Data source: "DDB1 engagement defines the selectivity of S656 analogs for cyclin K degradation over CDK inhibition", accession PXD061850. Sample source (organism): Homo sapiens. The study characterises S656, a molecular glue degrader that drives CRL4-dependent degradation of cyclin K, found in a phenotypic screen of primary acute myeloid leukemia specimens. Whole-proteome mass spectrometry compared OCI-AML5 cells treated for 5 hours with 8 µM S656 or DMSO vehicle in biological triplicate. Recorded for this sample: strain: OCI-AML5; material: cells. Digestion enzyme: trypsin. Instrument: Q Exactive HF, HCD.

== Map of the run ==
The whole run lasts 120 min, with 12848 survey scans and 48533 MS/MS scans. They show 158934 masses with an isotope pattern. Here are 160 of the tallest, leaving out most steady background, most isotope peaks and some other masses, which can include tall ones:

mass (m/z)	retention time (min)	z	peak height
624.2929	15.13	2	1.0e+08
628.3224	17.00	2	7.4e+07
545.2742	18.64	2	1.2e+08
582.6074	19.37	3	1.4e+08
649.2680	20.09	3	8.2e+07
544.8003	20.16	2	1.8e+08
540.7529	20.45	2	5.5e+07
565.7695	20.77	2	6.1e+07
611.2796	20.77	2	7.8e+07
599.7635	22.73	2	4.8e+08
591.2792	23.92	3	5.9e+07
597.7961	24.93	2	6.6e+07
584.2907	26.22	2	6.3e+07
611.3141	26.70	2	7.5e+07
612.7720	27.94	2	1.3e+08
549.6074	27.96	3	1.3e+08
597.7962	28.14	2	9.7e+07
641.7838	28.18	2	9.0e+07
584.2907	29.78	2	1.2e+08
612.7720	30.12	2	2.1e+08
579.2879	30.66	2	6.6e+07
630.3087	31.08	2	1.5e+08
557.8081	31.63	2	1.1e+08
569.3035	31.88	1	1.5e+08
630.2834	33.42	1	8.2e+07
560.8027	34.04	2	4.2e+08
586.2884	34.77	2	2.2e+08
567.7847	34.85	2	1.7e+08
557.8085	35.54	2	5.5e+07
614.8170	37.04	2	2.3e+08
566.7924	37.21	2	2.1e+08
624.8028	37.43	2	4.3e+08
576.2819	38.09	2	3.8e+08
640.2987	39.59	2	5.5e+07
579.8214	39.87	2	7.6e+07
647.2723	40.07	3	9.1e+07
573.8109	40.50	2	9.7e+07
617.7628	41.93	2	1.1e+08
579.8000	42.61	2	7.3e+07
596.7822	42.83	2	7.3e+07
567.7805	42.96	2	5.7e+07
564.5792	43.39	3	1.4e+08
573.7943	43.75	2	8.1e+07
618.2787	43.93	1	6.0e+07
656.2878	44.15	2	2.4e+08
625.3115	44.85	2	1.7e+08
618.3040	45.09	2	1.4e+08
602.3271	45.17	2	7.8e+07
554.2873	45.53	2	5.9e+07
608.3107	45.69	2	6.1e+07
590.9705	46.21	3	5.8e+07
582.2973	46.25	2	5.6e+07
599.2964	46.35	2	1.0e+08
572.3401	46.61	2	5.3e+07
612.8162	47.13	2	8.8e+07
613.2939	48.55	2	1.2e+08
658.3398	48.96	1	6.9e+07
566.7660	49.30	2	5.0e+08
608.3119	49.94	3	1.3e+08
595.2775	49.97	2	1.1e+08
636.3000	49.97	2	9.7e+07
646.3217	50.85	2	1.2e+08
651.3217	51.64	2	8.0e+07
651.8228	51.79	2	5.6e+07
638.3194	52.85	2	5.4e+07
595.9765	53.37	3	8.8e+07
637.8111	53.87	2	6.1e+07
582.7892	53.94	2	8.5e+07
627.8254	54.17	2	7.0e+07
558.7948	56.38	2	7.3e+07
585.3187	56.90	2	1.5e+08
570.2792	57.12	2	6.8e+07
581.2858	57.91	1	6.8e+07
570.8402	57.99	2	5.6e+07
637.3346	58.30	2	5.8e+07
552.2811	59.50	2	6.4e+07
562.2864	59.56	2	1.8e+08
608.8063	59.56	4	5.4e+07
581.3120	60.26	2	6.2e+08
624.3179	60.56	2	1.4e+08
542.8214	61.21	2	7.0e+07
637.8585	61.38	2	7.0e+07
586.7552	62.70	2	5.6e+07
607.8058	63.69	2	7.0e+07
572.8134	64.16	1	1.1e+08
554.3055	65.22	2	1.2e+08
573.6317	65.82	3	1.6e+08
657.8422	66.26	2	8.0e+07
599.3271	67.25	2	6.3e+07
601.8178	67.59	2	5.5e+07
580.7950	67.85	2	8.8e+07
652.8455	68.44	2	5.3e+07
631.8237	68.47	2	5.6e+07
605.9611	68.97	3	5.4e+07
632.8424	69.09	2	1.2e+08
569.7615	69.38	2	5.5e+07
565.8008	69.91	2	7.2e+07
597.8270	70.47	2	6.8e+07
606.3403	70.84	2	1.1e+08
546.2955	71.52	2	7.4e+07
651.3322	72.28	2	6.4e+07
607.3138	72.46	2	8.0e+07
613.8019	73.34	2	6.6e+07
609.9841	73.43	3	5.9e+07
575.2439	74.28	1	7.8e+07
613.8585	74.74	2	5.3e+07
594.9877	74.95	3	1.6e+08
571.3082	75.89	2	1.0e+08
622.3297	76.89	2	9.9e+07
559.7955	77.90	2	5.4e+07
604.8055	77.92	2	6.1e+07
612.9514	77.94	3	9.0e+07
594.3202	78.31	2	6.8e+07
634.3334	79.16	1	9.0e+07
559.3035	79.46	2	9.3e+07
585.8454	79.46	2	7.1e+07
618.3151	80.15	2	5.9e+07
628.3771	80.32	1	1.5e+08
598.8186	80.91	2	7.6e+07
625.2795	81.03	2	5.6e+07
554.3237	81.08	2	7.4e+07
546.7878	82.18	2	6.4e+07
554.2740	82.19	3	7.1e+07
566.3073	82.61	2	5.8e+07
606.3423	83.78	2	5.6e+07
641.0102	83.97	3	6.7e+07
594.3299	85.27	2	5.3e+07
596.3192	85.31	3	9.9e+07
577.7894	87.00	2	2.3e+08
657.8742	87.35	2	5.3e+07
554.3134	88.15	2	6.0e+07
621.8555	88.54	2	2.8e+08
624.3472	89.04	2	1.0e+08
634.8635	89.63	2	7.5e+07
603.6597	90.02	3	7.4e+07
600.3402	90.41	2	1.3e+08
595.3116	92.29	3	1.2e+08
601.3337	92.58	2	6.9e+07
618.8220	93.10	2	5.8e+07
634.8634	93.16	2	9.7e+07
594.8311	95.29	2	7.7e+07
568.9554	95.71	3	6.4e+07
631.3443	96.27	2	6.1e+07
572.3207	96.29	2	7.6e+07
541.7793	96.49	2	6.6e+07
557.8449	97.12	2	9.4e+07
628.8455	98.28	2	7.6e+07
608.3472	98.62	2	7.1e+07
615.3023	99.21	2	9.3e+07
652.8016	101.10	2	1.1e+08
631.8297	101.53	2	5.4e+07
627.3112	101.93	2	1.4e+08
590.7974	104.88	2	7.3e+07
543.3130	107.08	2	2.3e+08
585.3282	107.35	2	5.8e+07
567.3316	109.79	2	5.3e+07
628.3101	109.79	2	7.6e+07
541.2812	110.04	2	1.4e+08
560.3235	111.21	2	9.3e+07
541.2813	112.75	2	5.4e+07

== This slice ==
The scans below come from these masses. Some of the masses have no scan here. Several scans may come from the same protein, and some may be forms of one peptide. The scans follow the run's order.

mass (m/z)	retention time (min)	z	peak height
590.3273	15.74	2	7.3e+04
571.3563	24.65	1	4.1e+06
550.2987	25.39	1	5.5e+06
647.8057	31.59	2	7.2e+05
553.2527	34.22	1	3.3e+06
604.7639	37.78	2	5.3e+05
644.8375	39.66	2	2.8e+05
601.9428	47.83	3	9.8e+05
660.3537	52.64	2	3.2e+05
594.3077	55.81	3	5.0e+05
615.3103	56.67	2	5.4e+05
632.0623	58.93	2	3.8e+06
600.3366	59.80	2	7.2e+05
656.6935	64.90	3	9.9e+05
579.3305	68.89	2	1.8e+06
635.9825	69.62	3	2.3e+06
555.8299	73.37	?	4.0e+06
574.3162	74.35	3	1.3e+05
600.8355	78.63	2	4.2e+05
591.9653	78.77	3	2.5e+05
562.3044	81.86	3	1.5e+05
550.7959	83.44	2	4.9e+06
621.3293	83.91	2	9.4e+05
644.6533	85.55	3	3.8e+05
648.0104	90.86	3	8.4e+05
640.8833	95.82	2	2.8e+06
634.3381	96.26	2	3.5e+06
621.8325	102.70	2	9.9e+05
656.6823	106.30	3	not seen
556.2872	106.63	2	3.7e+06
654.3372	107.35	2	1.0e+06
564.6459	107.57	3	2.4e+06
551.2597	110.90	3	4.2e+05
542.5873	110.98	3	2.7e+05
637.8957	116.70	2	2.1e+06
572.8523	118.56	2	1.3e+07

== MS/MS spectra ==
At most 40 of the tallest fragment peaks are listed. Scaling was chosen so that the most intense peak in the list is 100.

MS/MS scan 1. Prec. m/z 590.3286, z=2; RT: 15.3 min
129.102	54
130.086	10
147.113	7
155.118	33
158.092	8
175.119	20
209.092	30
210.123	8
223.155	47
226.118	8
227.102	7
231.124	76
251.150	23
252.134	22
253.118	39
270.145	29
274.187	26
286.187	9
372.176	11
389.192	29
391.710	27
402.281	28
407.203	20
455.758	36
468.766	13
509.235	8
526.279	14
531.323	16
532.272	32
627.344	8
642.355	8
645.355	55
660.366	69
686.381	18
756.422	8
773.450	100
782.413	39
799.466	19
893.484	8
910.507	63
Proposed sequence: (+26.02)-DKHIEEVRK (confidence 80%); none of these (confidence 20%)
Ions assigned:
- 773.450: y6
- 660.366: y5
- 910.507: y7
- 129.102: y1-H2O
- 223.155: internal HI-CO
- 253.118: b2-NH3
- 455.758: y7++
- 389.192: b3-H2O
- 270.145: b2
- 402.281: y3
- 251.150: internal HI
- 252.134: b2-H2O
- 407.203: b3
- 531.323: y4
- 372.176: internal IEE
- 130.086: y1-NH3
- 286.187: y2-NH3
- 642.355: y5-H2O
- 509.235: internal HIEE
- 756.422: y6-NH3
- 893.484: y7-NH3
- 147.113: y1

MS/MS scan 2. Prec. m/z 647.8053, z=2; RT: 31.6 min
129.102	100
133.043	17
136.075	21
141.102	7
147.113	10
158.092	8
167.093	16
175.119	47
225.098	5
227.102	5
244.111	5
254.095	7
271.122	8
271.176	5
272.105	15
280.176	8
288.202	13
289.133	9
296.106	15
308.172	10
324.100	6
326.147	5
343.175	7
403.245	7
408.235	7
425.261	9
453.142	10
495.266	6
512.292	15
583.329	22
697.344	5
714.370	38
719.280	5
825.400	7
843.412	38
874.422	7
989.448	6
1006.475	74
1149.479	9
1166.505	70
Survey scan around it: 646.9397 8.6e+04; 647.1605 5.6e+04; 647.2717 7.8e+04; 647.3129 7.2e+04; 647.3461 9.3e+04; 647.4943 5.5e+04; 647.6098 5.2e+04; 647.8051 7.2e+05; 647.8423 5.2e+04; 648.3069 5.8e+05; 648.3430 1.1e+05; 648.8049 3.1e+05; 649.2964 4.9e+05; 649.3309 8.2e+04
Proposed sequence: KC(+57.02)YEMASHLR (confidence 99%)
Ions assigned:
- 1006.475: y8
- 1166.505: y9
- 175.119: y1
- 843.412: y7
- 714.370: y6
- 583.329: y5
- 136.075: Imm-Y
- 133.043: Imm-C(cam)
- 296.106: internal C(+57.02)Y-CO
- 512.292: y4
- 272.105: b2-NH3
- 288.202: y2
- 453.142: internal C(+57.02)YE
- 1149.479: y9-NH3
- 289.133: b2
- 425.261: y3
- 158.092: y1-NH3
- 271.122: b2-H2O
- 408.235: y3-NH3
- 825.400: y7-H2O
- 324.100: internal C(+57.02)Y
- 989.448: y8-NH3
- 495.266: y4-NH3
- 225.098: internal SH
- 271.176: y2-NH3
- 697.344: y6-NH3

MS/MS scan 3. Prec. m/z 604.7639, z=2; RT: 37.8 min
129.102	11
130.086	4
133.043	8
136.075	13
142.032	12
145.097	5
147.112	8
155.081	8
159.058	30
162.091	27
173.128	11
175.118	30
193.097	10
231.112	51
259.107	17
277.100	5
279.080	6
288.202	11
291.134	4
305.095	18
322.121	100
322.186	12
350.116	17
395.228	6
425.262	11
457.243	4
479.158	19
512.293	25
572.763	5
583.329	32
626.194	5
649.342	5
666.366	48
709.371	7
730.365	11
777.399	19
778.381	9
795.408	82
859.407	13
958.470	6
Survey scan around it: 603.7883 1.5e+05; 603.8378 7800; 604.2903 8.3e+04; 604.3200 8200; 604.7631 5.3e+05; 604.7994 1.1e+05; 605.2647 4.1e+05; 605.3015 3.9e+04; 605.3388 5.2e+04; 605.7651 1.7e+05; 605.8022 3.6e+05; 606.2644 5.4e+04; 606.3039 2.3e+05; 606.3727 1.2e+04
Relative to scan 2, the neutral mass is about 86.08 Da lighter. The peaks in common include that scan's y1, y2, y3, y4 and y5.
Proposed sequence: (+26.02)-C(+57.02)YEM(+15.99)ASHLR (confidence 90%)
Ions assigned:
- 322.121: a2
- 795.408: y7-CH4SO
- 666.366: y6-CH4SO
- 583.329: y5
- 175.118: y1
- 159.058: a1
- 512.293: y4
- 479.158: b3
- 350.116: b2
- 136.075: Imm-Y
- 859.407: y7
- 425.262: y3
- 288.202: y2
- 730.365: y6
- 133.043: Imm-C(cam)
- 958.470: y8-CH4SO
- 626.194: b4
- 572.763: precursor-CH4SO++

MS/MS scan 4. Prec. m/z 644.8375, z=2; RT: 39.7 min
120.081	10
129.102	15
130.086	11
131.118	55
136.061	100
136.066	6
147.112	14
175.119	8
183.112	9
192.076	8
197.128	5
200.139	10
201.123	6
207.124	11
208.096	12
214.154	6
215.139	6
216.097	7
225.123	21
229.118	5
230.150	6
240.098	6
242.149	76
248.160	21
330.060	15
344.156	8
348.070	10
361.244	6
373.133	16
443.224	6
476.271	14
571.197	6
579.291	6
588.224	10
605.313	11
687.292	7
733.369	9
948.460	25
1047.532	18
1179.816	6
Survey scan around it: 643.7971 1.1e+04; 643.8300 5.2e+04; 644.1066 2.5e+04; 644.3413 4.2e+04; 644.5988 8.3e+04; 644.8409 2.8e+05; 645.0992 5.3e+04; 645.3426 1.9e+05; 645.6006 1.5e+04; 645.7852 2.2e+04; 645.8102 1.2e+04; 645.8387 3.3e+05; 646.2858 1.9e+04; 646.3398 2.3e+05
Proposed sequence: LQVSQQEDITK (confidence 90%)
Ions assigned:
- 242.149: b2
- 948.460: y8
- 225.123: b2-NH3
- 248.160: y2
- 1047.532: y9
- 373.133: internal QED
- 129.102: y1-H2O
- 476.271: y4
- 147.112: y1
- 605.313: y5
- 130.086: y1-NH3
- 733.369: y6
- 344.156: internal SQQ
- 216.097: internal SQ
- 443.224: internal QVSQ
- 214.154: a2
- 361.244: y3
- 201.123: internal DI-CO
- 230.150: y2-H2O
- 579.291: y10-H2O++
- 215.139: internal IT
- 197.128: internal IT-H2O
- 229.118: internal DI

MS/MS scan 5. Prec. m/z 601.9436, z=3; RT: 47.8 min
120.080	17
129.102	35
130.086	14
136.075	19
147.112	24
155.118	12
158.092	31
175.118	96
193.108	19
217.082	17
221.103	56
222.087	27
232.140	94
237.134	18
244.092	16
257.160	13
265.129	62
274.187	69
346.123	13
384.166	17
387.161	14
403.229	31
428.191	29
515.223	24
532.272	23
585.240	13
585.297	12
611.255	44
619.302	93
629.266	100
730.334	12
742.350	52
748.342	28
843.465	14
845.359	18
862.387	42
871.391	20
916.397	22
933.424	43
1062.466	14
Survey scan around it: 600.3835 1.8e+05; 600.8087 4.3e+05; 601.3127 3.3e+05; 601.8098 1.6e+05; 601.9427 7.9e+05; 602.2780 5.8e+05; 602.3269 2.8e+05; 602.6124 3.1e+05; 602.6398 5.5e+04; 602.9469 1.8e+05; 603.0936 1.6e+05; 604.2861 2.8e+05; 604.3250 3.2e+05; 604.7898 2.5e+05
Proposed sequence: (+26.02)-THYSNIEANESEEVR (confidence 90%)
Ions assigned:
- 629.266: b5
- 175.118: y1
- 619.302: y5
- 274.187: y2
- 265.129: b2
- 742.350: b6
- 611.255: b5-H2O
- 933.424: y8
- 862.387: y7
- 403.229: y3
- 158.092: y1-NH3
- 428.191: b3
- 748.342: y6
- 515.223: b4
- 532.272: y4
- 916.397: y8-NH3
- 871.391: b7
- 136.075: Imm-Y
- 845.359: y7-NH3
- 237.134: a2
- 217.082: internal ES
- 244.092: internal NE
- 1062.466: y9
- 346.123: internal ESE
- 257.160: y2-NH3
- 730.334: y6-H2O

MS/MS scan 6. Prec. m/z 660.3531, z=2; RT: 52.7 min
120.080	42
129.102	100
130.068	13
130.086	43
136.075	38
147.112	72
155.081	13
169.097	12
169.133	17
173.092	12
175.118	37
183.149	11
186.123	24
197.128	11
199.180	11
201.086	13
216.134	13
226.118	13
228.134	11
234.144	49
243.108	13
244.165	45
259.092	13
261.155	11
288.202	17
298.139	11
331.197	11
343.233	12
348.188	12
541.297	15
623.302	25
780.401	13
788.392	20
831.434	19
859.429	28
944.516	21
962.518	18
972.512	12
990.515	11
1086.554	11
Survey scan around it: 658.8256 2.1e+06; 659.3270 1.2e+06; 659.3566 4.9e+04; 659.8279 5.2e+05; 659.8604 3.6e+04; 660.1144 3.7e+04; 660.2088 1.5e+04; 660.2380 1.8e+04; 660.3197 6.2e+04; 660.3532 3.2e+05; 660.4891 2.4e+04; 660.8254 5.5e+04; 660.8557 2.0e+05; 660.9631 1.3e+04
Proposed sequence: (+26.02)-LREYEAALNSK (confidence 45%); none of these (confidence 55%)
Ions assigned:
- 129.102: y1-H2O
- 147.112: y1
- 234.144: y2
- 130.086: y1-NH3
- 136.075: Imm-Y
- 859.429: b7
- 944.516: a8
- 788.392: b6
- 831.434: a7
- 216.134: y2-H2O
- 348.188: y3
- 972.512: b8
- 1086.554: b9

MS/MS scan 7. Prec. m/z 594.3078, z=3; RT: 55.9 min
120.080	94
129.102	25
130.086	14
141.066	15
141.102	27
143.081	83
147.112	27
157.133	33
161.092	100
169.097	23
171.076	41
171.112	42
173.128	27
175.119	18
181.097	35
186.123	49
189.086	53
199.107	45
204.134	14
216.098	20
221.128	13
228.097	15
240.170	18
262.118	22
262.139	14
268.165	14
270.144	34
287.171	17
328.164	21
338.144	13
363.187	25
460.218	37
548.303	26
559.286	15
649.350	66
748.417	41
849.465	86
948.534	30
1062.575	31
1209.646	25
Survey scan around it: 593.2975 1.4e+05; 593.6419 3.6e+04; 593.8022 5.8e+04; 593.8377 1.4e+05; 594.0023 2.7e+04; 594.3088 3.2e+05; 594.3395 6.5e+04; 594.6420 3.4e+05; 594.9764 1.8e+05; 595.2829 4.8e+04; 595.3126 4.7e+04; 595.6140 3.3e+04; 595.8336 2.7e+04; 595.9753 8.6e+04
Proposed sequence: STGGAPTFNVTVTK(+57.02)TDK (confidence 90%)
Ions assigned:
- 161.092: a2
- 120.080: Imm-F
- 849.465: y7
- 649.350: y5
- 189.086: b2
- 199.107: internal PT
- 171.112: internal PT-CO
- 171.076: b2-H2O
- 748.417: y6
- 460.218: internal PTFN
- 181.097: internal PT-H2O
- 270.144: internal APT
- 1062.575: y9
- 948.534: y8
- 141.102: internal AP-CO
- 147.112: y1
- 548.303: y4
- 129.102: y1-H2O
- 1209.646: y10
- 363.187: y3
- 169.097: internal AP
- 262.118: internal FN
- 216.098: internal TGG
- 287.171: internal TK(+57.02)
- 559.286: internal PTFNV
- 228.097: b3-H2O
- 262.139: y2
- 130.086: y1-NH3

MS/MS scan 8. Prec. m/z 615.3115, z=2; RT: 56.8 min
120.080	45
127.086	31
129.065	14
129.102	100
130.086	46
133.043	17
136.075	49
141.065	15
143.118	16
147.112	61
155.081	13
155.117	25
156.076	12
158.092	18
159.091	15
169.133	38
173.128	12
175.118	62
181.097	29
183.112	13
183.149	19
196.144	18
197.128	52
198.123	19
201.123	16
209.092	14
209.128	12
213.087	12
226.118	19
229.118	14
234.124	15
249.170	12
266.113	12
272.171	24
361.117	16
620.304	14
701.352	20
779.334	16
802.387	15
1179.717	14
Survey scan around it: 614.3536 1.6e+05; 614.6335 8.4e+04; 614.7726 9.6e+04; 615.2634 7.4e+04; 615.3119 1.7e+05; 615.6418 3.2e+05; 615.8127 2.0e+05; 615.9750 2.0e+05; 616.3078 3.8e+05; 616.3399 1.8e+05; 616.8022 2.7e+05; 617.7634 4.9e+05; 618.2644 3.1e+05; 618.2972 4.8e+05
Proposed sequence: (+26.02)-QAGEVVC(+57.02)EAIK (confidence 35%); none of these (confidence 65%)
Ions assigned:
- 129.102: y1-H2O
- 147.112: y1
- 130.086: y1-NH3
- 127.086: a1
- 701.352: y6-H2O
- 226.118: b2
- 198.123: a2
- 133.043: Imm-C(cam)
- 361.117: internal C(+57.02)EA
- 209.092: b2-NH3
- 620.304: y5
- 155.081: b1
- 266.113: b3-NH3

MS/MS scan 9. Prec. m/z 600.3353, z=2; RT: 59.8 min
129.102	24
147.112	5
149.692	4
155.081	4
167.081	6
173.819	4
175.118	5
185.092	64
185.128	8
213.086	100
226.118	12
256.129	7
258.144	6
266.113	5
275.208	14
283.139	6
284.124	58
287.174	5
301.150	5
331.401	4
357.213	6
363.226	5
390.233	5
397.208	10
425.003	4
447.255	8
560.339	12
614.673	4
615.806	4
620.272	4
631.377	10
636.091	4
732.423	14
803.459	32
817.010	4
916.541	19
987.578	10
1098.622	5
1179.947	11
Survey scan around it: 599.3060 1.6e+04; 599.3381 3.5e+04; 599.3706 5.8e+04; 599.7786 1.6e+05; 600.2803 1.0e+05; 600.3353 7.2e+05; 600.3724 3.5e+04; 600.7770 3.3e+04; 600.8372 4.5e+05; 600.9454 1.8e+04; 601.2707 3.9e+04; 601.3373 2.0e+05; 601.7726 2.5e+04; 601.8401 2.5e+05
Proposed sequence: (+26.02)-DAALATALGDKK (confidence 80%); none of these (confidence 20%)
Ions assigned:
- 213.086: b2
- 185.092: a2
- 284.124: b3
- 803.459: y8
- 129.102: y1-H2O
- 916.541: y9
- 732.423: y7
- 275.208: y2
- 560.339: y5
- 631.377: y6
- 987.578: y10
- 397.208: b4
- 447.255: y4
- 185.128: internal AL
- 256.129: a3
- 357.213: internal ALAT
- 147.112: y1
- 266.113: b3-H2O
- 301.150: internal GDK
- 390.233: y3

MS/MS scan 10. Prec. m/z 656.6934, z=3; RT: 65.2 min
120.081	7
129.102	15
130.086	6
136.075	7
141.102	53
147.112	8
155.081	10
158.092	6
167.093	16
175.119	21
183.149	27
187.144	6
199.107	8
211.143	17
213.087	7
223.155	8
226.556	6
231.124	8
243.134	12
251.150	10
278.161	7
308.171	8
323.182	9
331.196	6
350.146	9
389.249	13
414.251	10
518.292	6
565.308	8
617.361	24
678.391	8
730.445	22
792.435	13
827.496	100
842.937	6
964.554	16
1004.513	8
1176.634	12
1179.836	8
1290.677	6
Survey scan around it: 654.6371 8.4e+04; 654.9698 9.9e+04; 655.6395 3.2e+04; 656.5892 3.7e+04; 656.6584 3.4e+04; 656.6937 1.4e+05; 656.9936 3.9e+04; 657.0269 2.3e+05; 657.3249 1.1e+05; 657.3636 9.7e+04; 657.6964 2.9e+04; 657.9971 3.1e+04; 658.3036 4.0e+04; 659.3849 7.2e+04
Proposed sequence: KGYTPLHAAASNGQINVVK (confidence 15%); LESAKGLKEFFTLTDLR (confidence 15%); none of these (confidence 70%)
More than one peptide fits the precursor and some of the fragments.
Ions assigned under the best match:
- 129.102: y1-H2O
- 147.112: y1
- 136.075: Imm-Y
- 130.086: y1-NH3
- 1290.677: y13-H2O

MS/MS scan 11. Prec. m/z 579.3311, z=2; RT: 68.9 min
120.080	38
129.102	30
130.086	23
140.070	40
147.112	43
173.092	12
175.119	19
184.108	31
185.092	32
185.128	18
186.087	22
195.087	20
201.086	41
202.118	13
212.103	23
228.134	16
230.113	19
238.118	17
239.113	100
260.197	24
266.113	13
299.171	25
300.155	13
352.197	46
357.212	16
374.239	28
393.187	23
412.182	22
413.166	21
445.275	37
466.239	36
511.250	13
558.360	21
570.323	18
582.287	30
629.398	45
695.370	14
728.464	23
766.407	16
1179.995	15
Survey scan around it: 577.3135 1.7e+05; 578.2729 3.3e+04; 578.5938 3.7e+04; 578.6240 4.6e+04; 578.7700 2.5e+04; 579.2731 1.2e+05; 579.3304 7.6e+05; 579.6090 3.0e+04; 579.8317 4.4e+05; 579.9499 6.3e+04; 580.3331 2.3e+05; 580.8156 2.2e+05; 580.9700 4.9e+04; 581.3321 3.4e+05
Proposed sequence: QTAEVALANLK (confidence 99%)
Ions assigned:
- 629.398: y6
- 147.112: y1
- 201.086: internal AE
- 445.275: y4
- 129.102: y1-H2O
- 582.287: b6-H2O
- 374.239: y3
- 299.171: internal LAN
- 260.197: y2
- 212.103: b2-H2O
- 728.464: y7
- 130.086: y1-NH3
- 412.182: b4-H2O
- 186.087: internal AN
- 413.166: b4-NH3
- 558.360: y5
- 230.113: b2
- 570.323: precursor-H2O++
- 185.128: internal AL
- 357.212: y3-NH3
- 228.134: internal NL
- 766.407: b8-H2O
- 695.370: b7-H2O
- 300.155: internal AEV
- 511.250: b5-H2O
- 202.118: a2
- 173.092: internal TA

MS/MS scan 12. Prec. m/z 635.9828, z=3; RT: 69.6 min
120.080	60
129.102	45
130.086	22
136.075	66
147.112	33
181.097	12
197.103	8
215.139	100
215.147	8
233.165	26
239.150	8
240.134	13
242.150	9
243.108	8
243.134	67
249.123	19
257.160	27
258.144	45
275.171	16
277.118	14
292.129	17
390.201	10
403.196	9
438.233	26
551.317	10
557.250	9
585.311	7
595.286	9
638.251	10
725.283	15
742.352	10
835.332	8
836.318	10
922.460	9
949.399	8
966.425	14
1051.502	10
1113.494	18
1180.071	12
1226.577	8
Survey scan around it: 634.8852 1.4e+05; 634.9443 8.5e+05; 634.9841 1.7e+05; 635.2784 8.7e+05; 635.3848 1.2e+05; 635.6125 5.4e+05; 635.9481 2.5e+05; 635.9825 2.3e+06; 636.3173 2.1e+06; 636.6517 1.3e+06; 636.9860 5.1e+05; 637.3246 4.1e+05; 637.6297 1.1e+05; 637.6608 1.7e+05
Proposed sequence: IEFLQSHENQEIYQK (confidence 99%)
Ions assigned:
- 215.139: a2
- 243.134: b2
- 136.075: Imm-Y
- 120.080: Imm-F
- 258.144: y2-NH3
- 129.102: y1-H2O
- 147.112: y1
- 257.160: y2-H2O
- 438.233: y3
- 130.086: y1-NH3
- 249.123: internal EF-CO
- 292.129: internal YQ
- 275.171: y2
- 277.118: internal EF
- 1051.502: y8
- 551.317: y4
- 390.201: b3
- 922.460: y7
- 242.150: internal LQ
- 243.108: internal NQ
- 1226.577: b10

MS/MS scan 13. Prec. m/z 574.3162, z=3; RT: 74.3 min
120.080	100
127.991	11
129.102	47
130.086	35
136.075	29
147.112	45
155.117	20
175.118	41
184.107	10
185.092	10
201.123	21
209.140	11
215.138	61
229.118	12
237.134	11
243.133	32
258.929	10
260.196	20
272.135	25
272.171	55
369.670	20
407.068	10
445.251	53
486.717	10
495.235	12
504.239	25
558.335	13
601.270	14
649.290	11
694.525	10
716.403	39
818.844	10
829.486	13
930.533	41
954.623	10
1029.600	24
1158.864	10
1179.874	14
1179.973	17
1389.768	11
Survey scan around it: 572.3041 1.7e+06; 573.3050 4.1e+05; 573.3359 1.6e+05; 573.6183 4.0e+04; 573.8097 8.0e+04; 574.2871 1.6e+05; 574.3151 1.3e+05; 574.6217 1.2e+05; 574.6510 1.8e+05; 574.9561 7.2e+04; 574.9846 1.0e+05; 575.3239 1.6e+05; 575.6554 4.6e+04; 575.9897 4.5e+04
Proposed sequence: LETPNHVTLGTIGVNR (confidence 99%)
Ions assigned:
- 215.138: a2
- 445.251: y4
- 930.533: y9
- 175.118: y1
- 716.403: y7
- 243.133: b2
- 272.135: y2-NH3
- 1029.600: y10
- 829.486: y8
- 558.335: y5

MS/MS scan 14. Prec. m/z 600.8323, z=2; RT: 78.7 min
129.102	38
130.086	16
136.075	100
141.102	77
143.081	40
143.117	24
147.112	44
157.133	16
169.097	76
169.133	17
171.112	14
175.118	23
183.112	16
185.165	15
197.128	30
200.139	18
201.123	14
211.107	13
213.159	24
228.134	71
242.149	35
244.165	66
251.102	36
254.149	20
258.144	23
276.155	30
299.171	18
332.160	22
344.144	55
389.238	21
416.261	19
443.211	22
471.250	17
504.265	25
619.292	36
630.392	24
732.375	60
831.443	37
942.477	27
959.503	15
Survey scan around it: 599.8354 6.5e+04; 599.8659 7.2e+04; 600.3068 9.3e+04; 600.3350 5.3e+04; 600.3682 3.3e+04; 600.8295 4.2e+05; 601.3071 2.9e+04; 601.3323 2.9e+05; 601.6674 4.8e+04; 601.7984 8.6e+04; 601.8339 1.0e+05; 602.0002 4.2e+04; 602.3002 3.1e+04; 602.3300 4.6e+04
Proposed sequence: AAVQVLDDIEK (confidence 90%)
Ions assigned:
- 732.375: y6
- 344.144: internal LDD
- 147.112: y1
- 143.081: b2
- 129.102: y1-H2O
- 831.443: y7
- 619.292: y5
- 242.149: b3
- 276.155: y2
- 942.477: y8-NH3
- 504.265: y4
- 258.144: y2-H2O
- 443.211: internal VLDD
- 389.238: y3
- 299.171: internal AVQ
- 471.250: y8-H2O++
- 130.086: y1-NH3
- 959.503: y8

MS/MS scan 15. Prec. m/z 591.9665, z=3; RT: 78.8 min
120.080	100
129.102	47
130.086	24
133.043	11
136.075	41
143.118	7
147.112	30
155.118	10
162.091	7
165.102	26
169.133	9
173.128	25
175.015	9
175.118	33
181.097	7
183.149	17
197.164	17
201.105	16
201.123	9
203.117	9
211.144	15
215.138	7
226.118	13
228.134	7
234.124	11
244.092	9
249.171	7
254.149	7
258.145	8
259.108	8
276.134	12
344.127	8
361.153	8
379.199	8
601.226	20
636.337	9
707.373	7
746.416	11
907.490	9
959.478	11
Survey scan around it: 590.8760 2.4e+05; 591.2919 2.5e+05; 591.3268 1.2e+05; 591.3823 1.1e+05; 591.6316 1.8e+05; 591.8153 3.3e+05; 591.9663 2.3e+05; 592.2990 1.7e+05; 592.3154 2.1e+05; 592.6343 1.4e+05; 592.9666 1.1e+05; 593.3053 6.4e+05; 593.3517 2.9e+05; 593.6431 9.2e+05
Proposed sequence: (+26.02)-AMDQEITVNPQFVQK (confidence 40%); none of these (confidence 60%)
Ions assigned:
- 120.080: Imm-F
- 129.102: y1-H2O
- 147.112: y1
- 130.086: y1-NH3
- 601.226: b5
- 201.105: a2
- 746.416: y6
- 344.127: b3
- 258.145: y2-NH3
- 707.373: y12-NH3++

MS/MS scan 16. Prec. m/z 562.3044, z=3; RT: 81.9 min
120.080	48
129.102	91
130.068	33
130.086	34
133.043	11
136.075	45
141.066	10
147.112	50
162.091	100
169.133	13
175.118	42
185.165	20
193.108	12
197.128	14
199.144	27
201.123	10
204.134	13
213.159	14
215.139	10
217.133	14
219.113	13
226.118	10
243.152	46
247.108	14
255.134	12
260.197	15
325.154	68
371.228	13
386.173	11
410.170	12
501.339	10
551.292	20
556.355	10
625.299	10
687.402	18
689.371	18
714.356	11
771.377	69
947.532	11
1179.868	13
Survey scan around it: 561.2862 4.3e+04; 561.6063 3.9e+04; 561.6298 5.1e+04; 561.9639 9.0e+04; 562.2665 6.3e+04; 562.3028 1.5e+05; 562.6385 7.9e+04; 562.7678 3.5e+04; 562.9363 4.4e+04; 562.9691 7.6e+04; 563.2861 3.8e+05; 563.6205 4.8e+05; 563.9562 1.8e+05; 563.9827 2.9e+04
Proposed sequence: (+26.02)-LMDKEQQVADLQLK (confidence 40%); none of these (confidence 60%)
Ions assigned:
- 129.102: y1-H2O
- 771.377: b6
- 147.112: y1
- 243.152: a2
- 130.086: y1-NH3
- 687.402: y6
- 260.197: y2
- 371.228: y3-NH3
- 386.173: b3
- 625.299: b5-H2O
- 501.339: y4

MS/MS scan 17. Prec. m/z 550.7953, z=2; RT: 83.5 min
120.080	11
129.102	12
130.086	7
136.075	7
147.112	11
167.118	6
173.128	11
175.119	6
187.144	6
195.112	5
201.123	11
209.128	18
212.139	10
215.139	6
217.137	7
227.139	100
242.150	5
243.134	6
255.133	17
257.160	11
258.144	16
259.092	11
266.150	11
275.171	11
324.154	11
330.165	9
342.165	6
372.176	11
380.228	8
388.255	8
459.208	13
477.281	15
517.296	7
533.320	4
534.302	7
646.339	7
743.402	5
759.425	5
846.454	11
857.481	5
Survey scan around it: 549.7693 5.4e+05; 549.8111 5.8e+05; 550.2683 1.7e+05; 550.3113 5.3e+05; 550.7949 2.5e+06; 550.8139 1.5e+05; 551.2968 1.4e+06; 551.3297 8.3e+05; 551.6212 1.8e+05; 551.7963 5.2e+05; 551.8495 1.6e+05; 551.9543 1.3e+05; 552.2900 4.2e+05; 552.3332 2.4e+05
Proposed sequence: (+26.02)-DLSLEEIQK (confidence 85%); none of these (confidence 15%)
Ions assigned:
- 227.139: a2
- 255.133: b2
- 258.144: y2-NH3
- 459.208: internal SLEE
- 129.102: y1-H2O
- 147.112: y1
- 259.092: internal EE
- 275.171: y2
- 372.176: internal LEE
- 257.160: y2-H2O
- 201.123: internal LS
- 173.128: internal LS-CO
- 846.454: y7
- 324.154: b3-H2O
- 330.165: internal SLE
- 388.255: y3
- 130.086: y1-NH3
- 517.296: y4
- 646.339: y5
- 243.134: internal LE
- 215.139: internal LE-CO
- 342.165: b3
- 242.150: internal IQ
- 759.425: y6

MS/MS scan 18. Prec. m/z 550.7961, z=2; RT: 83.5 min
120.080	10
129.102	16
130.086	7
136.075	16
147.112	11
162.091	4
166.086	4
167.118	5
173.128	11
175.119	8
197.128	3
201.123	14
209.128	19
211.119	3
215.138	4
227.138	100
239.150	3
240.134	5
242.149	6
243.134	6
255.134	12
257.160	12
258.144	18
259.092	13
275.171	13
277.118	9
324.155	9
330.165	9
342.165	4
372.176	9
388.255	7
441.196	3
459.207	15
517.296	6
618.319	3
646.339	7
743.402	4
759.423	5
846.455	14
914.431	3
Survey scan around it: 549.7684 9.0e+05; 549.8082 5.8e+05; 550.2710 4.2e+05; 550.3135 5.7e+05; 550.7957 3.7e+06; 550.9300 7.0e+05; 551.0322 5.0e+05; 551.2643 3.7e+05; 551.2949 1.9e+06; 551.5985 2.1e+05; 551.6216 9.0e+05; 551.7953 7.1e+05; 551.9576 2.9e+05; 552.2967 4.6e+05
Same precursor as scan 17 and at about the same time. The peaks in common include that scan's b3, y1, y2, y3, y4, y5, y6 and y7.
Proposed sequence: (+26.02)-DLSLEEIQK (confidence 80%); none of these (confidence 20%)
Ions assigned:
- 227.138: a2
- 258.144: y2-NH3
- 129.102: y1-H2O
- 459.207: internal SLEE
- 846.455: y7
- 201.123: internal LS
- 259.092: internal EE
- 275.171: y2
- 255.134: b2
- 257.160: y2-H2O
- 147.112: y1
- 173.128: internal LS-CO
- 330.165: internal SLE
- 324.155: b3-H2O
- 372.176: internal LEE
- 388.255: y3
- 130.086: y1-NH3
- 646.339: y5
- 243.134: internal LE
- 242.149: internal IQ
- 517.296: y4
- 759.423: y6
- 342.165: b3
- 215.138: internal LE-CO

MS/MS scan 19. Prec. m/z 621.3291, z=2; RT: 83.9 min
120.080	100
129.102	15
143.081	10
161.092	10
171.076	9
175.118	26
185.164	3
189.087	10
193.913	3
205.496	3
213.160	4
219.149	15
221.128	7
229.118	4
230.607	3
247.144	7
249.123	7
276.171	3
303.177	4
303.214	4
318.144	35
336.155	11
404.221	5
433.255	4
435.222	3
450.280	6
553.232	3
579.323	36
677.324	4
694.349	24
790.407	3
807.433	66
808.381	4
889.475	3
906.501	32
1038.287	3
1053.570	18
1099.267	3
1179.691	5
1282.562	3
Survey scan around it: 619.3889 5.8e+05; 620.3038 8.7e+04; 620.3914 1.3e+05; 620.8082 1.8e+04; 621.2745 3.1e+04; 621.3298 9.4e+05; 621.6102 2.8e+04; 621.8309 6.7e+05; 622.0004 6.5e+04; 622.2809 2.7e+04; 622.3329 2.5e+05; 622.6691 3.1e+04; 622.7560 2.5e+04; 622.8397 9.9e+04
Proposed sequence: STFVLDEFKR (confidence 99%)
Ions assigned:
- 120.080: Imm-F
- 807.433: y6
- 579.323: y4
- 318.144: b3-H2O
- 906.501: y7
- 175.118: y1
- 694.349: y5
- 1053.570: y8
- 219.149: internal FV-CO
- 336.155: b3
- 189.087: b2
- 161.092: a2
- 171.076: b2-H2O
- 221.128: internal TF-CO
- 249.123: internal TF
- 247.144: internal FV
- 450.280: y3
- 404.221: y6++
- 303.214: y2
- 229.118: internal LD
- 433.255: y3-NH3
- 213.160: internal VL
- 677.324: y5-NH3
- 790.407: y6-NH3
- 889.475: y7-NH3
- 185.164: internal VL-CO
- 276.171: internal FK
- 435.222: b4

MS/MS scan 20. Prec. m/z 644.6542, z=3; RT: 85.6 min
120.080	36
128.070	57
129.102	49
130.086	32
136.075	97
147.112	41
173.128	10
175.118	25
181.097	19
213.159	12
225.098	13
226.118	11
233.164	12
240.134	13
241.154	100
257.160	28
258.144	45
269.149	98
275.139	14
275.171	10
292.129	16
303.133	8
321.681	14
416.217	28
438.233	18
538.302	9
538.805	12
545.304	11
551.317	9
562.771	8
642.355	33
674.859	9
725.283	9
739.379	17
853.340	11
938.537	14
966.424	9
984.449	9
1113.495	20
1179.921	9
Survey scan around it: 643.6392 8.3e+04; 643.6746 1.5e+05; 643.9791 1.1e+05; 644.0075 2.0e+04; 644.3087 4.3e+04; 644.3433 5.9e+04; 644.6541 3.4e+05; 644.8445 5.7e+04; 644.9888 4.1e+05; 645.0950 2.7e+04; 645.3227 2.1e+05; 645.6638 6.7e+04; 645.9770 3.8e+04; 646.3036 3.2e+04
Compared with scan 12, the neutral mass is about 26.01 Da heavier. Recurring here: scan 12's y1, y2, y3 and y4. Shifted by that mass: scan 12's b2 to 269.149, b3 to 416.217.
Proposed sequence: (+26.02)-IEFLQSHENQEIYQK (confidence 85%); none of these (confidence 15%)
Ions assigned:
- 241.154: a2
- 269.149: b2
- 136.075: Imm-Y
- 129.102: y1-H2O
- 258.144: y2-NH3
- 147.112: y1
- 120.080: Imm-F
- 130.086: y1-NH3
- 416.217: b3
- 257.160: y2-H2O
- 438.233: y3
- 292.129: internal YQ
- 225.098: internal SH
- 275.171: y2
- 551.317: y4
- 562.771: b9++

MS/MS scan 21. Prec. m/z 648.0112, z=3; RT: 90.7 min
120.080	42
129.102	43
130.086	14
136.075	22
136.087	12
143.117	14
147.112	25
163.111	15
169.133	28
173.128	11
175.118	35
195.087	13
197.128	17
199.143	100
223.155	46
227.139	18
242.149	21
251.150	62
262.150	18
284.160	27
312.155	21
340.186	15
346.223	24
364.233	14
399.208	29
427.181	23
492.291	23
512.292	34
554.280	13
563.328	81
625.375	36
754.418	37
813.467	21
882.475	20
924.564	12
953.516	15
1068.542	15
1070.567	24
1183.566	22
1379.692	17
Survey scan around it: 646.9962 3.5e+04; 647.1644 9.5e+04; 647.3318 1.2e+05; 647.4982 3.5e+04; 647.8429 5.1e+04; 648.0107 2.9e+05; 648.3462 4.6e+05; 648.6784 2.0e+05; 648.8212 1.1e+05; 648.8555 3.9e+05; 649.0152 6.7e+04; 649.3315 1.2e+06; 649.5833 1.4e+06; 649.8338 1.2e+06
Proposed sequence: HLLQAPVDDAQEILHSR (confidence 99%)
Ions assigned:
- 563.328: b5
- 251.150: b2
- 223.155: a2
- 754.418: y6
- 625.375: y5
- 175.118: y1
- 512.292: y4
- 399.208: y3
- 169.133: internal PV-CO
- 346.223: b3-H2O
- 492.291: b4
- 427.181: internal PVDD
- 1183.566: y10
- 312.155: internal PVD
- 242.149: internal LQ
- 882.475: y7
- 262.150: y2
- 1379.692: y12
- 197.128: internal PV
- 953.516: y8
- 1068.542: y9
- 364.233: b3

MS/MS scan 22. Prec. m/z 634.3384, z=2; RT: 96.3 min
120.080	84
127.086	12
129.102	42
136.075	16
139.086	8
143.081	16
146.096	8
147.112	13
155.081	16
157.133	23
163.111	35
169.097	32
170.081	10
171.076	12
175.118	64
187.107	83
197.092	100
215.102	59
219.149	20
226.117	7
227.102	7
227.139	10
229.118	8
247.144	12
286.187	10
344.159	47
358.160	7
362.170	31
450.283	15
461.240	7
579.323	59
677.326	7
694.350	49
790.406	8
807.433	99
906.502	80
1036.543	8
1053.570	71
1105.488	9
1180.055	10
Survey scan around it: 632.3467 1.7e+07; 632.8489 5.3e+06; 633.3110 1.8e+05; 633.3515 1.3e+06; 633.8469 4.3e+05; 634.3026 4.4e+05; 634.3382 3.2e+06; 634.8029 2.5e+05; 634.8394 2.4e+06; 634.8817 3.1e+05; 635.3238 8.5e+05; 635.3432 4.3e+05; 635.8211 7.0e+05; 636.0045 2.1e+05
Compared with scan 19, this peptide measures about 26.02 Da heavier. Recurring here: that scan's y1, y3, y4, y5, y6, y7 and y8. Moved by the same mass: that scan's b2 to 215.102, b3 to 362.170, b4 to 461.240.
Proposed sequence: (+26.02)-STFVLDEFKR (confidence 85%); none of these (confidence 15%)
Ions assigned:
- 197.092: b2-H2O
- 807.433: y6
- 120.080: Imm-F
- 187.107: a2
- 906.502: y7
- 1053.570: y8
- 175.118: y1
- 215.102: b2
- 579.323: y4
- 694.350: y5
- 344.159: b3-H2O
- 362.170: b3
- 219.149: internal FV-CO
- 450.283: y3
- 247.144: internal FV
- 286.187: y2-NH3
- 229.118: internal LD
- 1036.543: y8-NH3
- 790.406: y6-NH3
- 677.326: y5-NH3
- 358.160: internal LDE
- 461.240: b4

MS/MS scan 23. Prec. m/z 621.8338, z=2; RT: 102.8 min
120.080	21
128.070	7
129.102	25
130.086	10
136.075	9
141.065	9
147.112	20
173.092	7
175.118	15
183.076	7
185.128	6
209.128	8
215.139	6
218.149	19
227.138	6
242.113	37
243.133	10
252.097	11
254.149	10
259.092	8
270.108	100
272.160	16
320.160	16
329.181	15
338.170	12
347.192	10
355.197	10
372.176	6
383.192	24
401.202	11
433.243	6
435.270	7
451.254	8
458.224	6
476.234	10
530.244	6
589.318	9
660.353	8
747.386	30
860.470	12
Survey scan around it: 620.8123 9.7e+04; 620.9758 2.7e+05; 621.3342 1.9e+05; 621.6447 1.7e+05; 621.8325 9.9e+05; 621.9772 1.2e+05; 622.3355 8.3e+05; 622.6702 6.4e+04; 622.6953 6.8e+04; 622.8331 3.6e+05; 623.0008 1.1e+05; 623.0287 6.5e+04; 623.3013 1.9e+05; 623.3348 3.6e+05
Proposed sequence: (+26.02)-ENLISALEEAK (confidence 90%)
Ions assigned:
- 270.108: b2
- 242.113: a2
- 747.386: y7
- 129.102: y1-H2O
- 383.192: b3
- 147.112: y1
- 218.149: y2
- 272.160: internal ISA
- 329.181: y3-H2O
- 860.470: y8
- 401.202: internal SALE
- 252.097: b2-H2O
- 476.234: y4
- 130.086: y1-NH3
- 355.197: a3
- 243.133: internal LE
- 254.149: internal ISA-H2O
- 347.192: y3
- 589.318: y5
- 660.353: y6
- 259.092: internal EE
- 128.070: a1
- 372.176: internal LEE
- 458.224: y4-H2O
- 185.128: internal AL
- 215.139: internal LE-CO

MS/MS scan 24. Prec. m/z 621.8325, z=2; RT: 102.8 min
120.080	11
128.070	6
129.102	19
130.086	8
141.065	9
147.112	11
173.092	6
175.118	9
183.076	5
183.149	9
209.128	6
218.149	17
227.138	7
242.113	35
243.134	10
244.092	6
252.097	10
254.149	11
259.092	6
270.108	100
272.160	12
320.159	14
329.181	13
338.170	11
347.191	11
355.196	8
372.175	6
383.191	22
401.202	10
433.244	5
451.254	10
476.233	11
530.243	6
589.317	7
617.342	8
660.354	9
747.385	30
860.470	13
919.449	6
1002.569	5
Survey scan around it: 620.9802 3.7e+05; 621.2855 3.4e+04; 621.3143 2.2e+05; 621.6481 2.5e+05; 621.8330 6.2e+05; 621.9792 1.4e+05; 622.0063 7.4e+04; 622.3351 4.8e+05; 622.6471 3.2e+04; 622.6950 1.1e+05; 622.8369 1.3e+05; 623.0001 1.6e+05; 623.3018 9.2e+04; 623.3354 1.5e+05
The same precursor as scan 23 and at about the same time. Recurring here: that scan's y1, y2, y3, y4, y5, y6, y7 and y8.
Proposed sequence: (+26.02)-ENLISALEEAK (confidence 90%)
Ions assigned:
- 270.108: b2
- 242.113: a2
- 747.385: y7
- 383.191: b3
- 129.102: y1-H2O
- 218.149: y2
- 329.181: y3-H2O
- 860.470: y8
- 272.160: internal ISA
- 147.112: y1
- 476.233: y4
- 254.149: internal ISA-H2O
- 347.191: y3
- 252.097: b2-H2O
- 401.202: internal SALE
- 243.134: internal LE
- 660.354: y6
- 130.086: y1-NH3
- 355.196: a3
- 589.317: y5
- 372.175: internal LEE
- 259.092: internal EE
- 128.070: a1

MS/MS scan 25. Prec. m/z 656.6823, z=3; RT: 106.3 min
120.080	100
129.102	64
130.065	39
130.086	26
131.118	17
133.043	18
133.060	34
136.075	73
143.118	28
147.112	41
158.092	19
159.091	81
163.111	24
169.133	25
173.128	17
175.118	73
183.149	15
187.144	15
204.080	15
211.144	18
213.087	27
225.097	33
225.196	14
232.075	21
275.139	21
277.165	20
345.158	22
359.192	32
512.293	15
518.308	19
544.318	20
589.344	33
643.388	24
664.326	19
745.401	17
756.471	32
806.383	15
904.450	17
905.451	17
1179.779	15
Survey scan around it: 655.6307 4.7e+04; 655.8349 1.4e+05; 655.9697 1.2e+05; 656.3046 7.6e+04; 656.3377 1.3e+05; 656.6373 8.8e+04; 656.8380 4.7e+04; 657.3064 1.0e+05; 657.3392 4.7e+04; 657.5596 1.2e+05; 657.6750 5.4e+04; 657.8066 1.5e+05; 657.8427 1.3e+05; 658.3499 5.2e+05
Proposed sequence: (+26.02)-HLLQAPVDDAQEILHSR (confidence 30%); none of these (confidence 70%)
Ions assigned:
- 175.118: y1
- 589.344: b5
- 277.165: b2
- 158.092: y1-NH3
- 518.308: b4
- 512.293: y4

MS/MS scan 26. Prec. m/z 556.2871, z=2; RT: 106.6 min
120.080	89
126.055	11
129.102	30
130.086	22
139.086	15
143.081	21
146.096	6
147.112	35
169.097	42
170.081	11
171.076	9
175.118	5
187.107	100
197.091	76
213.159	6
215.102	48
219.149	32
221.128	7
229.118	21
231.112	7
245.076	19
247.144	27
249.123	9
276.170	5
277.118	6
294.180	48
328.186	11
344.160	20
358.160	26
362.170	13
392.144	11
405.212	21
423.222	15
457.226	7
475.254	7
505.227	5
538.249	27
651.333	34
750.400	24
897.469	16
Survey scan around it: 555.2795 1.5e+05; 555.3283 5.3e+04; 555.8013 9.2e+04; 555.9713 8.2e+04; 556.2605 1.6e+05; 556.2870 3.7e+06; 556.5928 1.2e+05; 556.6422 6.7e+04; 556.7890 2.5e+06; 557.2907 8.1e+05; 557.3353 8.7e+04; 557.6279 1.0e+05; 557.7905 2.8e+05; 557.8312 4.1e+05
Against scan 22, the neutral mass is about 156.10 Da lighter. Shared peaks include scan 22's b2 and b3. Shifted by that mass: that scan's y3 to 294.180 (y2 here), y4 to 423.222 (y3 here), y5 to 538.249 (y4 here), y6 to 651.333 (y5 here), y7 to 750.400 (y6 here).
Proposed sequence: (+26.02)-STFVLDEFK (confidence 90%)
Ions assigned:
- 187.107: a2
- 120.080: Imm-F
- 197.091: b2-H2O
- 215.102: b2
- 294.180: y2
- 147.112: y1
- 651.333: y5
- 219.149: internal FV-CO
- 129.102: y1-H2O
- 247.144: internal FV
- 538.249: y4
- 358.160: internal LDE
- 750.400: y6
- 130.086: y1-NH3
- 405.212: y3-H2O
- 229.118: internal LD
- 344.160: b3-H2O
- 245.076: internal DE
- 897.469: y7
- 423.222: y3
- 362.170: b3
- 328.186: internal VLD
- 392.144: internal DEF
- 249.123: internal TF
- 221.128: internal TF-CO
- 475.254: internal FVLD
- 457.226: internal VLDE
- 231.112: internal TF-H2O
- 277.118: internal EF
- 213.159: internal VL
- 276.170: y2-H2O
- 505.227: internal LDEF

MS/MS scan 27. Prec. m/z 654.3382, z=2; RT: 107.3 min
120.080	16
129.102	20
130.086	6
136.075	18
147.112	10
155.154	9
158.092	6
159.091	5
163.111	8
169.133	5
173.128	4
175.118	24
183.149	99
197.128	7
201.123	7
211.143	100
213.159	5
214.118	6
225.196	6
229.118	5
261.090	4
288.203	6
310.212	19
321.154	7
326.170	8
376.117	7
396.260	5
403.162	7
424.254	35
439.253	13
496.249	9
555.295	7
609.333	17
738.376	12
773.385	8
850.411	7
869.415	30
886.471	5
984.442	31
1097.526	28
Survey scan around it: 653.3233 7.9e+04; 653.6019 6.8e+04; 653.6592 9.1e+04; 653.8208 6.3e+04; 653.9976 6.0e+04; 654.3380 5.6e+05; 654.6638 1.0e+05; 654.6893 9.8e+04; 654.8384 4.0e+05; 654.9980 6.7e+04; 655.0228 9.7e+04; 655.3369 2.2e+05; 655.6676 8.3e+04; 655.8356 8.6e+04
Proposed sequence: (+26.02)-LALDMEISAYR (confidence 85%); none of these (confidence 15%)
Ions assigned:
- 211.143: b2
- 183.149: a2
- 984.442: y8
- 869.415: y7
- 1097.526: y9
- 175.118: y1
- 136.075: Imm-Y
- 609.333: y5
- 439.253: b4
- 738.376: y6
- 496.249: y4
- 201.123: internal IS
- 321.154: y2-NH3
- 376.117: internal DME
- 158.092: y1-NH3
- 229.118: internal LD
- 173.128: internal IS-CO
- 261.090: internal ME

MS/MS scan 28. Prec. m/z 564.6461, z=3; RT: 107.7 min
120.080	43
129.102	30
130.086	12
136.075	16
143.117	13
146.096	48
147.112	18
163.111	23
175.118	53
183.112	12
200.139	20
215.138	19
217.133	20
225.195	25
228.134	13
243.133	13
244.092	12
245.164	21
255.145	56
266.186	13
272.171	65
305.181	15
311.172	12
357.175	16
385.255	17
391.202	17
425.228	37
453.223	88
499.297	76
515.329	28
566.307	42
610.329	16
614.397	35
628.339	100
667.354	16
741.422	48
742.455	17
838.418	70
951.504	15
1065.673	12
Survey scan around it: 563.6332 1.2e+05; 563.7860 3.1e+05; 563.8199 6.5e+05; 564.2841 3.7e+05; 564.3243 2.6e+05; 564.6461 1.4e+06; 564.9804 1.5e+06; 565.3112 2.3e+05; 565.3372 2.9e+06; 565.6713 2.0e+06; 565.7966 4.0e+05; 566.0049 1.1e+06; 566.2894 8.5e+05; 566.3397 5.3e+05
Proposed sequence: (+26.02)-AFAHITGGGLLENIPR (confidence 85%); none of these (confidence 15%)
Ions assigned:
- 628.339: y5
- 453.223: b4
- 499.297: y4
- 838.418: b9
- 272.171: y2
- 255.145: y2-NH3
- 175.118: y1
- 741.422: y6
- 120.080: Imm-F
- 566.307: b5
- 425.228: a4
- 217.133: a2
- 200.139: internal NI-CO
- 215.138: internal IT
- 385.255: y3
- 391.202: b8++
- 610.329: y5-H2O
- 667.354: b6
- 357.175: internal LEN
- 951.504: b10
- 243.133: internal LE
- 228.134: internal NI
- 244.092: internal EN

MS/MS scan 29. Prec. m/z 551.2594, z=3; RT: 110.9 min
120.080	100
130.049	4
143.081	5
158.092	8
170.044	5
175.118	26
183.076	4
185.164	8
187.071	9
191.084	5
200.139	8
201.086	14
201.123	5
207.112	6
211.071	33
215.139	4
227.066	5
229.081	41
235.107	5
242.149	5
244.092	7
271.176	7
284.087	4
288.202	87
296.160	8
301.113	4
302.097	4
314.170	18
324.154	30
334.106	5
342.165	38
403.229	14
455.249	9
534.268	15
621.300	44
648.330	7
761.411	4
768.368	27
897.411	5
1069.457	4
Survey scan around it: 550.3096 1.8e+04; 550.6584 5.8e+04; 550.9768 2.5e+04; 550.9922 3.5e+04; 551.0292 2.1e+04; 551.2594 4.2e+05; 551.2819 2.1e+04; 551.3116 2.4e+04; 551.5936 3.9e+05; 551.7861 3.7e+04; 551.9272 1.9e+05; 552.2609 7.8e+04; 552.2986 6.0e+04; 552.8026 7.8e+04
Proposed sequence: (+26.02)-DSLLQDGEFSMDLR (confidence 90%)
Ions assigned:
- 120.080: Imm-F
- 288.202: y2
- 621.300: y5
- 229.081: b2
- 342.165: b3
- 211.071: b2-H2O
- 324.154: b3-H2O
- 768.368: y6
- 175.118: y1
- 314.170: a3
- 534.268: y4
- 403.229: y3
- 201.086: a2
- 187.071: internal GE
- 455.249: b4
- 158.092: y1-NH3
- 244.092: internal QD
- 271.176: y2-NH3
- 207.112: internal FS-CO
- 334.106: internal SMD
- 242.149: internal LQ
- 201.123: internal SL
- 897.411: y7
- 235.107: internal FS
- 284.087: internal DGE-H2O
- 301.113: internal QDG
- 302.097: internal DGE
- 1069.457: y9

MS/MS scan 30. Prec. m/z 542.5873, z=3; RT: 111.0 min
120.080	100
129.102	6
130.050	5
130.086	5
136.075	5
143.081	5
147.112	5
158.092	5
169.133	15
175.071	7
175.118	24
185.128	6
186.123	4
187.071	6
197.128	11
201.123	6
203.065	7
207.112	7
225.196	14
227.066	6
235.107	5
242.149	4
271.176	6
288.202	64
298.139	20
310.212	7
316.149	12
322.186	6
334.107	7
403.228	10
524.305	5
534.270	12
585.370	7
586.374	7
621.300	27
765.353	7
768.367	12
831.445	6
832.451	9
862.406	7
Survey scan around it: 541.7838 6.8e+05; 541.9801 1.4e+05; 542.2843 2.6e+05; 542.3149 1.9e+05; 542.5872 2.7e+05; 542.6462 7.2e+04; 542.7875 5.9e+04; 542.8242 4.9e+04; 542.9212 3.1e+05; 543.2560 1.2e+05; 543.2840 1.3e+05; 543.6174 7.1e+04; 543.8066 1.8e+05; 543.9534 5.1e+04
Against scan 29, this peptide measures about 26.02 Da lighter. Shared peaks include scan 29's y1, y2, y3, y4, y5 and y6. Shifted by that mass: that scan's b2 to 203.065, b3 to 316.149.
Proposed sequence: DSLLQDGEFSMDLR (confidence 99%)
Ions assigned:
- 120.080: Imm-F
- 288.202: y2
- 621.300: y5
- 175.118: y1
- 298.139: b3-H2O
- 768.367: y6
- 316.149: b3
- 534.270: y4
- 403.228: y3
- 207.112: internal FS-CO
- 175.071: a2
- 203.065: b2
- 334.107: internal SMD
- 201.123: internal SL
- 271.176: y2-NH3
- 187.071: internal GE
- 235.107: internal FS
- 158.092: y1-NH3
- 242.149: internal LQ

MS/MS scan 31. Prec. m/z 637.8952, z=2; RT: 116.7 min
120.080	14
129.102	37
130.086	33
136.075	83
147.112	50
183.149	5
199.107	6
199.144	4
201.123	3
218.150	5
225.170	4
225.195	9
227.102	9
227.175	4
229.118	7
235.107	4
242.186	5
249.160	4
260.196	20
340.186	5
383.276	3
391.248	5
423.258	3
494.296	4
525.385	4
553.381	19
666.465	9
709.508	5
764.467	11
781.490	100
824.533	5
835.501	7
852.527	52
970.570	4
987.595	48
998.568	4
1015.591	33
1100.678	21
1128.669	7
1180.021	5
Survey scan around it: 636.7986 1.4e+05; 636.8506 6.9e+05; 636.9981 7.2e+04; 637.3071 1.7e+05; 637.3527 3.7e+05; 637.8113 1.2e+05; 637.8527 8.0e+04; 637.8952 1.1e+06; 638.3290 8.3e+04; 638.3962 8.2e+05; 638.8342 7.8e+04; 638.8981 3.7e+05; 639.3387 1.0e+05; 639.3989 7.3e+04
Proposed sequence: RILGLLDAYLK (confidence 99%)
Ions assigned:
- 781.490: b7
- 136.075: Imm-Y
- 852.527: b8
- 147.112: y1
- 987.595: a9
- 129.102: y1-H2O
- 130.086: y1-NH3
- 1015.591: b9
- 1100.678: y10-H2O
- 260.196: y2
- 553.381: b5
- 764.467: b7-NH3
- 666.465: b6
- 229.118: internal LD
- 1128.669: b10
- 242.186: y2-H2O
- 391.248: b7++
- 824.533: a8
- 494.296: y4
- 525.385: a5
- 998.568: b9-NH3
- 235.107: internal AY
- 227.175: internal IL
- 201.123: internal LD-CO
- 383.276: b3
- 423.258: y3

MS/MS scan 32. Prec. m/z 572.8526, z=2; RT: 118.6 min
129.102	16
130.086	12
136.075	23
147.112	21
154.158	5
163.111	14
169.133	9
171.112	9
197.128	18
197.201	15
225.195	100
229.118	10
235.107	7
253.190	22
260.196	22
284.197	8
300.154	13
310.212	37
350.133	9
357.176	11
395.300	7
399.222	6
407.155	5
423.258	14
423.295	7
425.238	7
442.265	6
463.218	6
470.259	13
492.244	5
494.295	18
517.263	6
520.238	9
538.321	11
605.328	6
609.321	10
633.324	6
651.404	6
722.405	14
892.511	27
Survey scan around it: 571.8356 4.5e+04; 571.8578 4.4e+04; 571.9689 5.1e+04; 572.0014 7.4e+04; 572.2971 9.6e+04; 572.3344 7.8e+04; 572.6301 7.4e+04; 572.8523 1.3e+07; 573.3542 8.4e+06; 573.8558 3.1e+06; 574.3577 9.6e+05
Against scan 31, the neutral mass is about 130.09 Da lighter. Shared peaks include that scan's y1, y2, y3 and y4. Shifted by that mass: that scan's b3 to 253.190 (b2 here), b5 to 423.295 (b4 here), b7 to 651.404 (b6 here).
Proposed sequence: (+26.02)-ILGLLDAYLK (confidence 90%)
Ions assigned:
- 225.195: a2
- 310.212: b3
- 892.511: y8
- 136.075: Imm-Y
- 253.190: b2
- 260.196: y2
- 147.112: y1
- 494.295: y4
- 129.102: y1-H2O
- 423.258: y3
- 722.405: y6
- 300.154: internal LDA
- 130.086: y1-NH3
- 609.321: y5
- 229.118: internal LD
- 171.112: internal LG
- 350.133: internal DAY
- 284.197: internal LGL
- 423.295: b4
- 395.300: a4
- 235.107: internal AY
- 463.218: internal LDAY
- 399.222: internal GLLD
- 651.404: b6

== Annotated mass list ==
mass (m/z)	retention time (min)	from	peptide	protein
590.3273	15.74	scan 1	(+26.02)-DKHIEEVRK (uncertain)	STMN1, if the peptide is right
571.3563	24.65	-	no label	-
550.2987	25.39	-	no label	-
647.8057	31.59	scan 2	KC(+57.02)YEMASHLR	PFN1
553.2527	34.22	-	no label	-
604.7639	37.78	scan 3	(+26.02)-C(+57.02)YEM(+15.99)ASHLR	PFN1
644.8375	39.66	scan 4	LQVSQQEDITK	IMPA1
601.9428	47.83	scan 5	(+26.02)-THYSNIEANESEEVR	CAPNS1
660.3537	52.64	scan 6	(+26.02)-LREYEAALNSK (only a guess)	LMNB1, if the peptide is right
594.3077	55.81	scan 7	STGGAPTFNVTVTK(+57.02)TDK	PFN1
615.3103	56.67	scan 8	(+26.02)-QAGEVVC(+57.02)EAIK (only a guess)	IMPA1, if the peptide is right
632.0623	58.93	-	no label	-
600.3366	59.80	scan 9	(+26.02)-DAALATALGDKK (uncertain)	LMNB1, if the peptide is right
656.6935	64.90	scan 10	KGYTPLHAAASNGQINVVK (only a guess)	-
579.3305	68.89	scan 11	QTAEVALANLK	BICD2 (or a close relative)
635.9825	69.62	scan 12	IEFLQSHENQEIYQK	KPNA1 (or a close relative)
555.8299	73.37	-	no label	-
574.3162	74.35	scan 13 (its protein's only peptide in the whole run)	LETPNHVTLGTIGVNR	DDX60 (rests on one peptide)
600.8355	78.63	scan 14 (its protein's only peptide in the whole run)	AAVQVLDDIEK	MMUT (rests on one peptide)
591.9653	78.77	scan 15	(+26.02)-AMDQEITVNPQFVQK (only a guess)	COPS3, if the peptide is right
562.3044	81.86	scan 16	(+26.02)-LMDKEQQVADLQLK (only a guess)	EEA1, if the peptide is right
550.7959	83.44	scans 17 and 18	(+26.02)-DLSLEEIQK	STMN1 (or a close relative)
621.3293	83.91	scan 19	STFVLDEFKR	EEF1G
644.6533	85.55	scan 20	(+26.02)-IEFLQSHENQEIYQK	KPNA1 (or a close relative)
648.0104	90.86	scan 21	HLLQAPVDDAQEILHSR	SEC23A
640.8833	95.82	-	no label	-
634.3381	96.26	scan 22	(+26.02)-STFVLDEFKR	EEF1G
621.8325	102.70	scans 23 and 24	(+26.02)-ENLISALEEAK	GART
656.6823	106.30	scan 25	(+26.02)-HLLQAPVDDAQEILHSR (only a guess)	SEC23A, if the peptide is right
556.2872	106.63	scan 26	(+26.02)-STFVLDEFK	EEF1G
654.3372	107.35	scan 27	(+26.02)-LALDMEISAYR	LMNB1
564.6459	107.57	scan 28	(+26.02)-AFAHITGGGLLENIPR	GART
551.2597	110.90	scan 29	(+26.02)-DSLLQDGEFSMDLR	PFN1
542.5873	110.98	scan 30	DSLLQDGEFSMDLR	PFN1
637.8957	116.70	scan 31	RILGLLDAYLK	EEF1G
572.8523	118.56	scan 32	(+26.02)-ILGLLDAYLK	EEF1G

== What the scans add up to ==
- Scans 2, 3, 7, 29 and 30: 4 peptides of Profilin-1 (PFN1, P07737). These scans cover residues 76-89, 92-108 and 127-136 of its 140 residues.
- Scans 19, 22, 26, 31 and 32: 4 peptides of Elongation factor 1-gamma (EEF1G, P26641). These scans cover residues 137-147 and 286-295 of its 437 residues.
- Scans 23, 24 and 28: 2 peptides of Trifunctional purine biosynthetic protein adenosine-3 (GART, P22102). These scans cover residues 394-404 and 677-692 of its 1010 residues.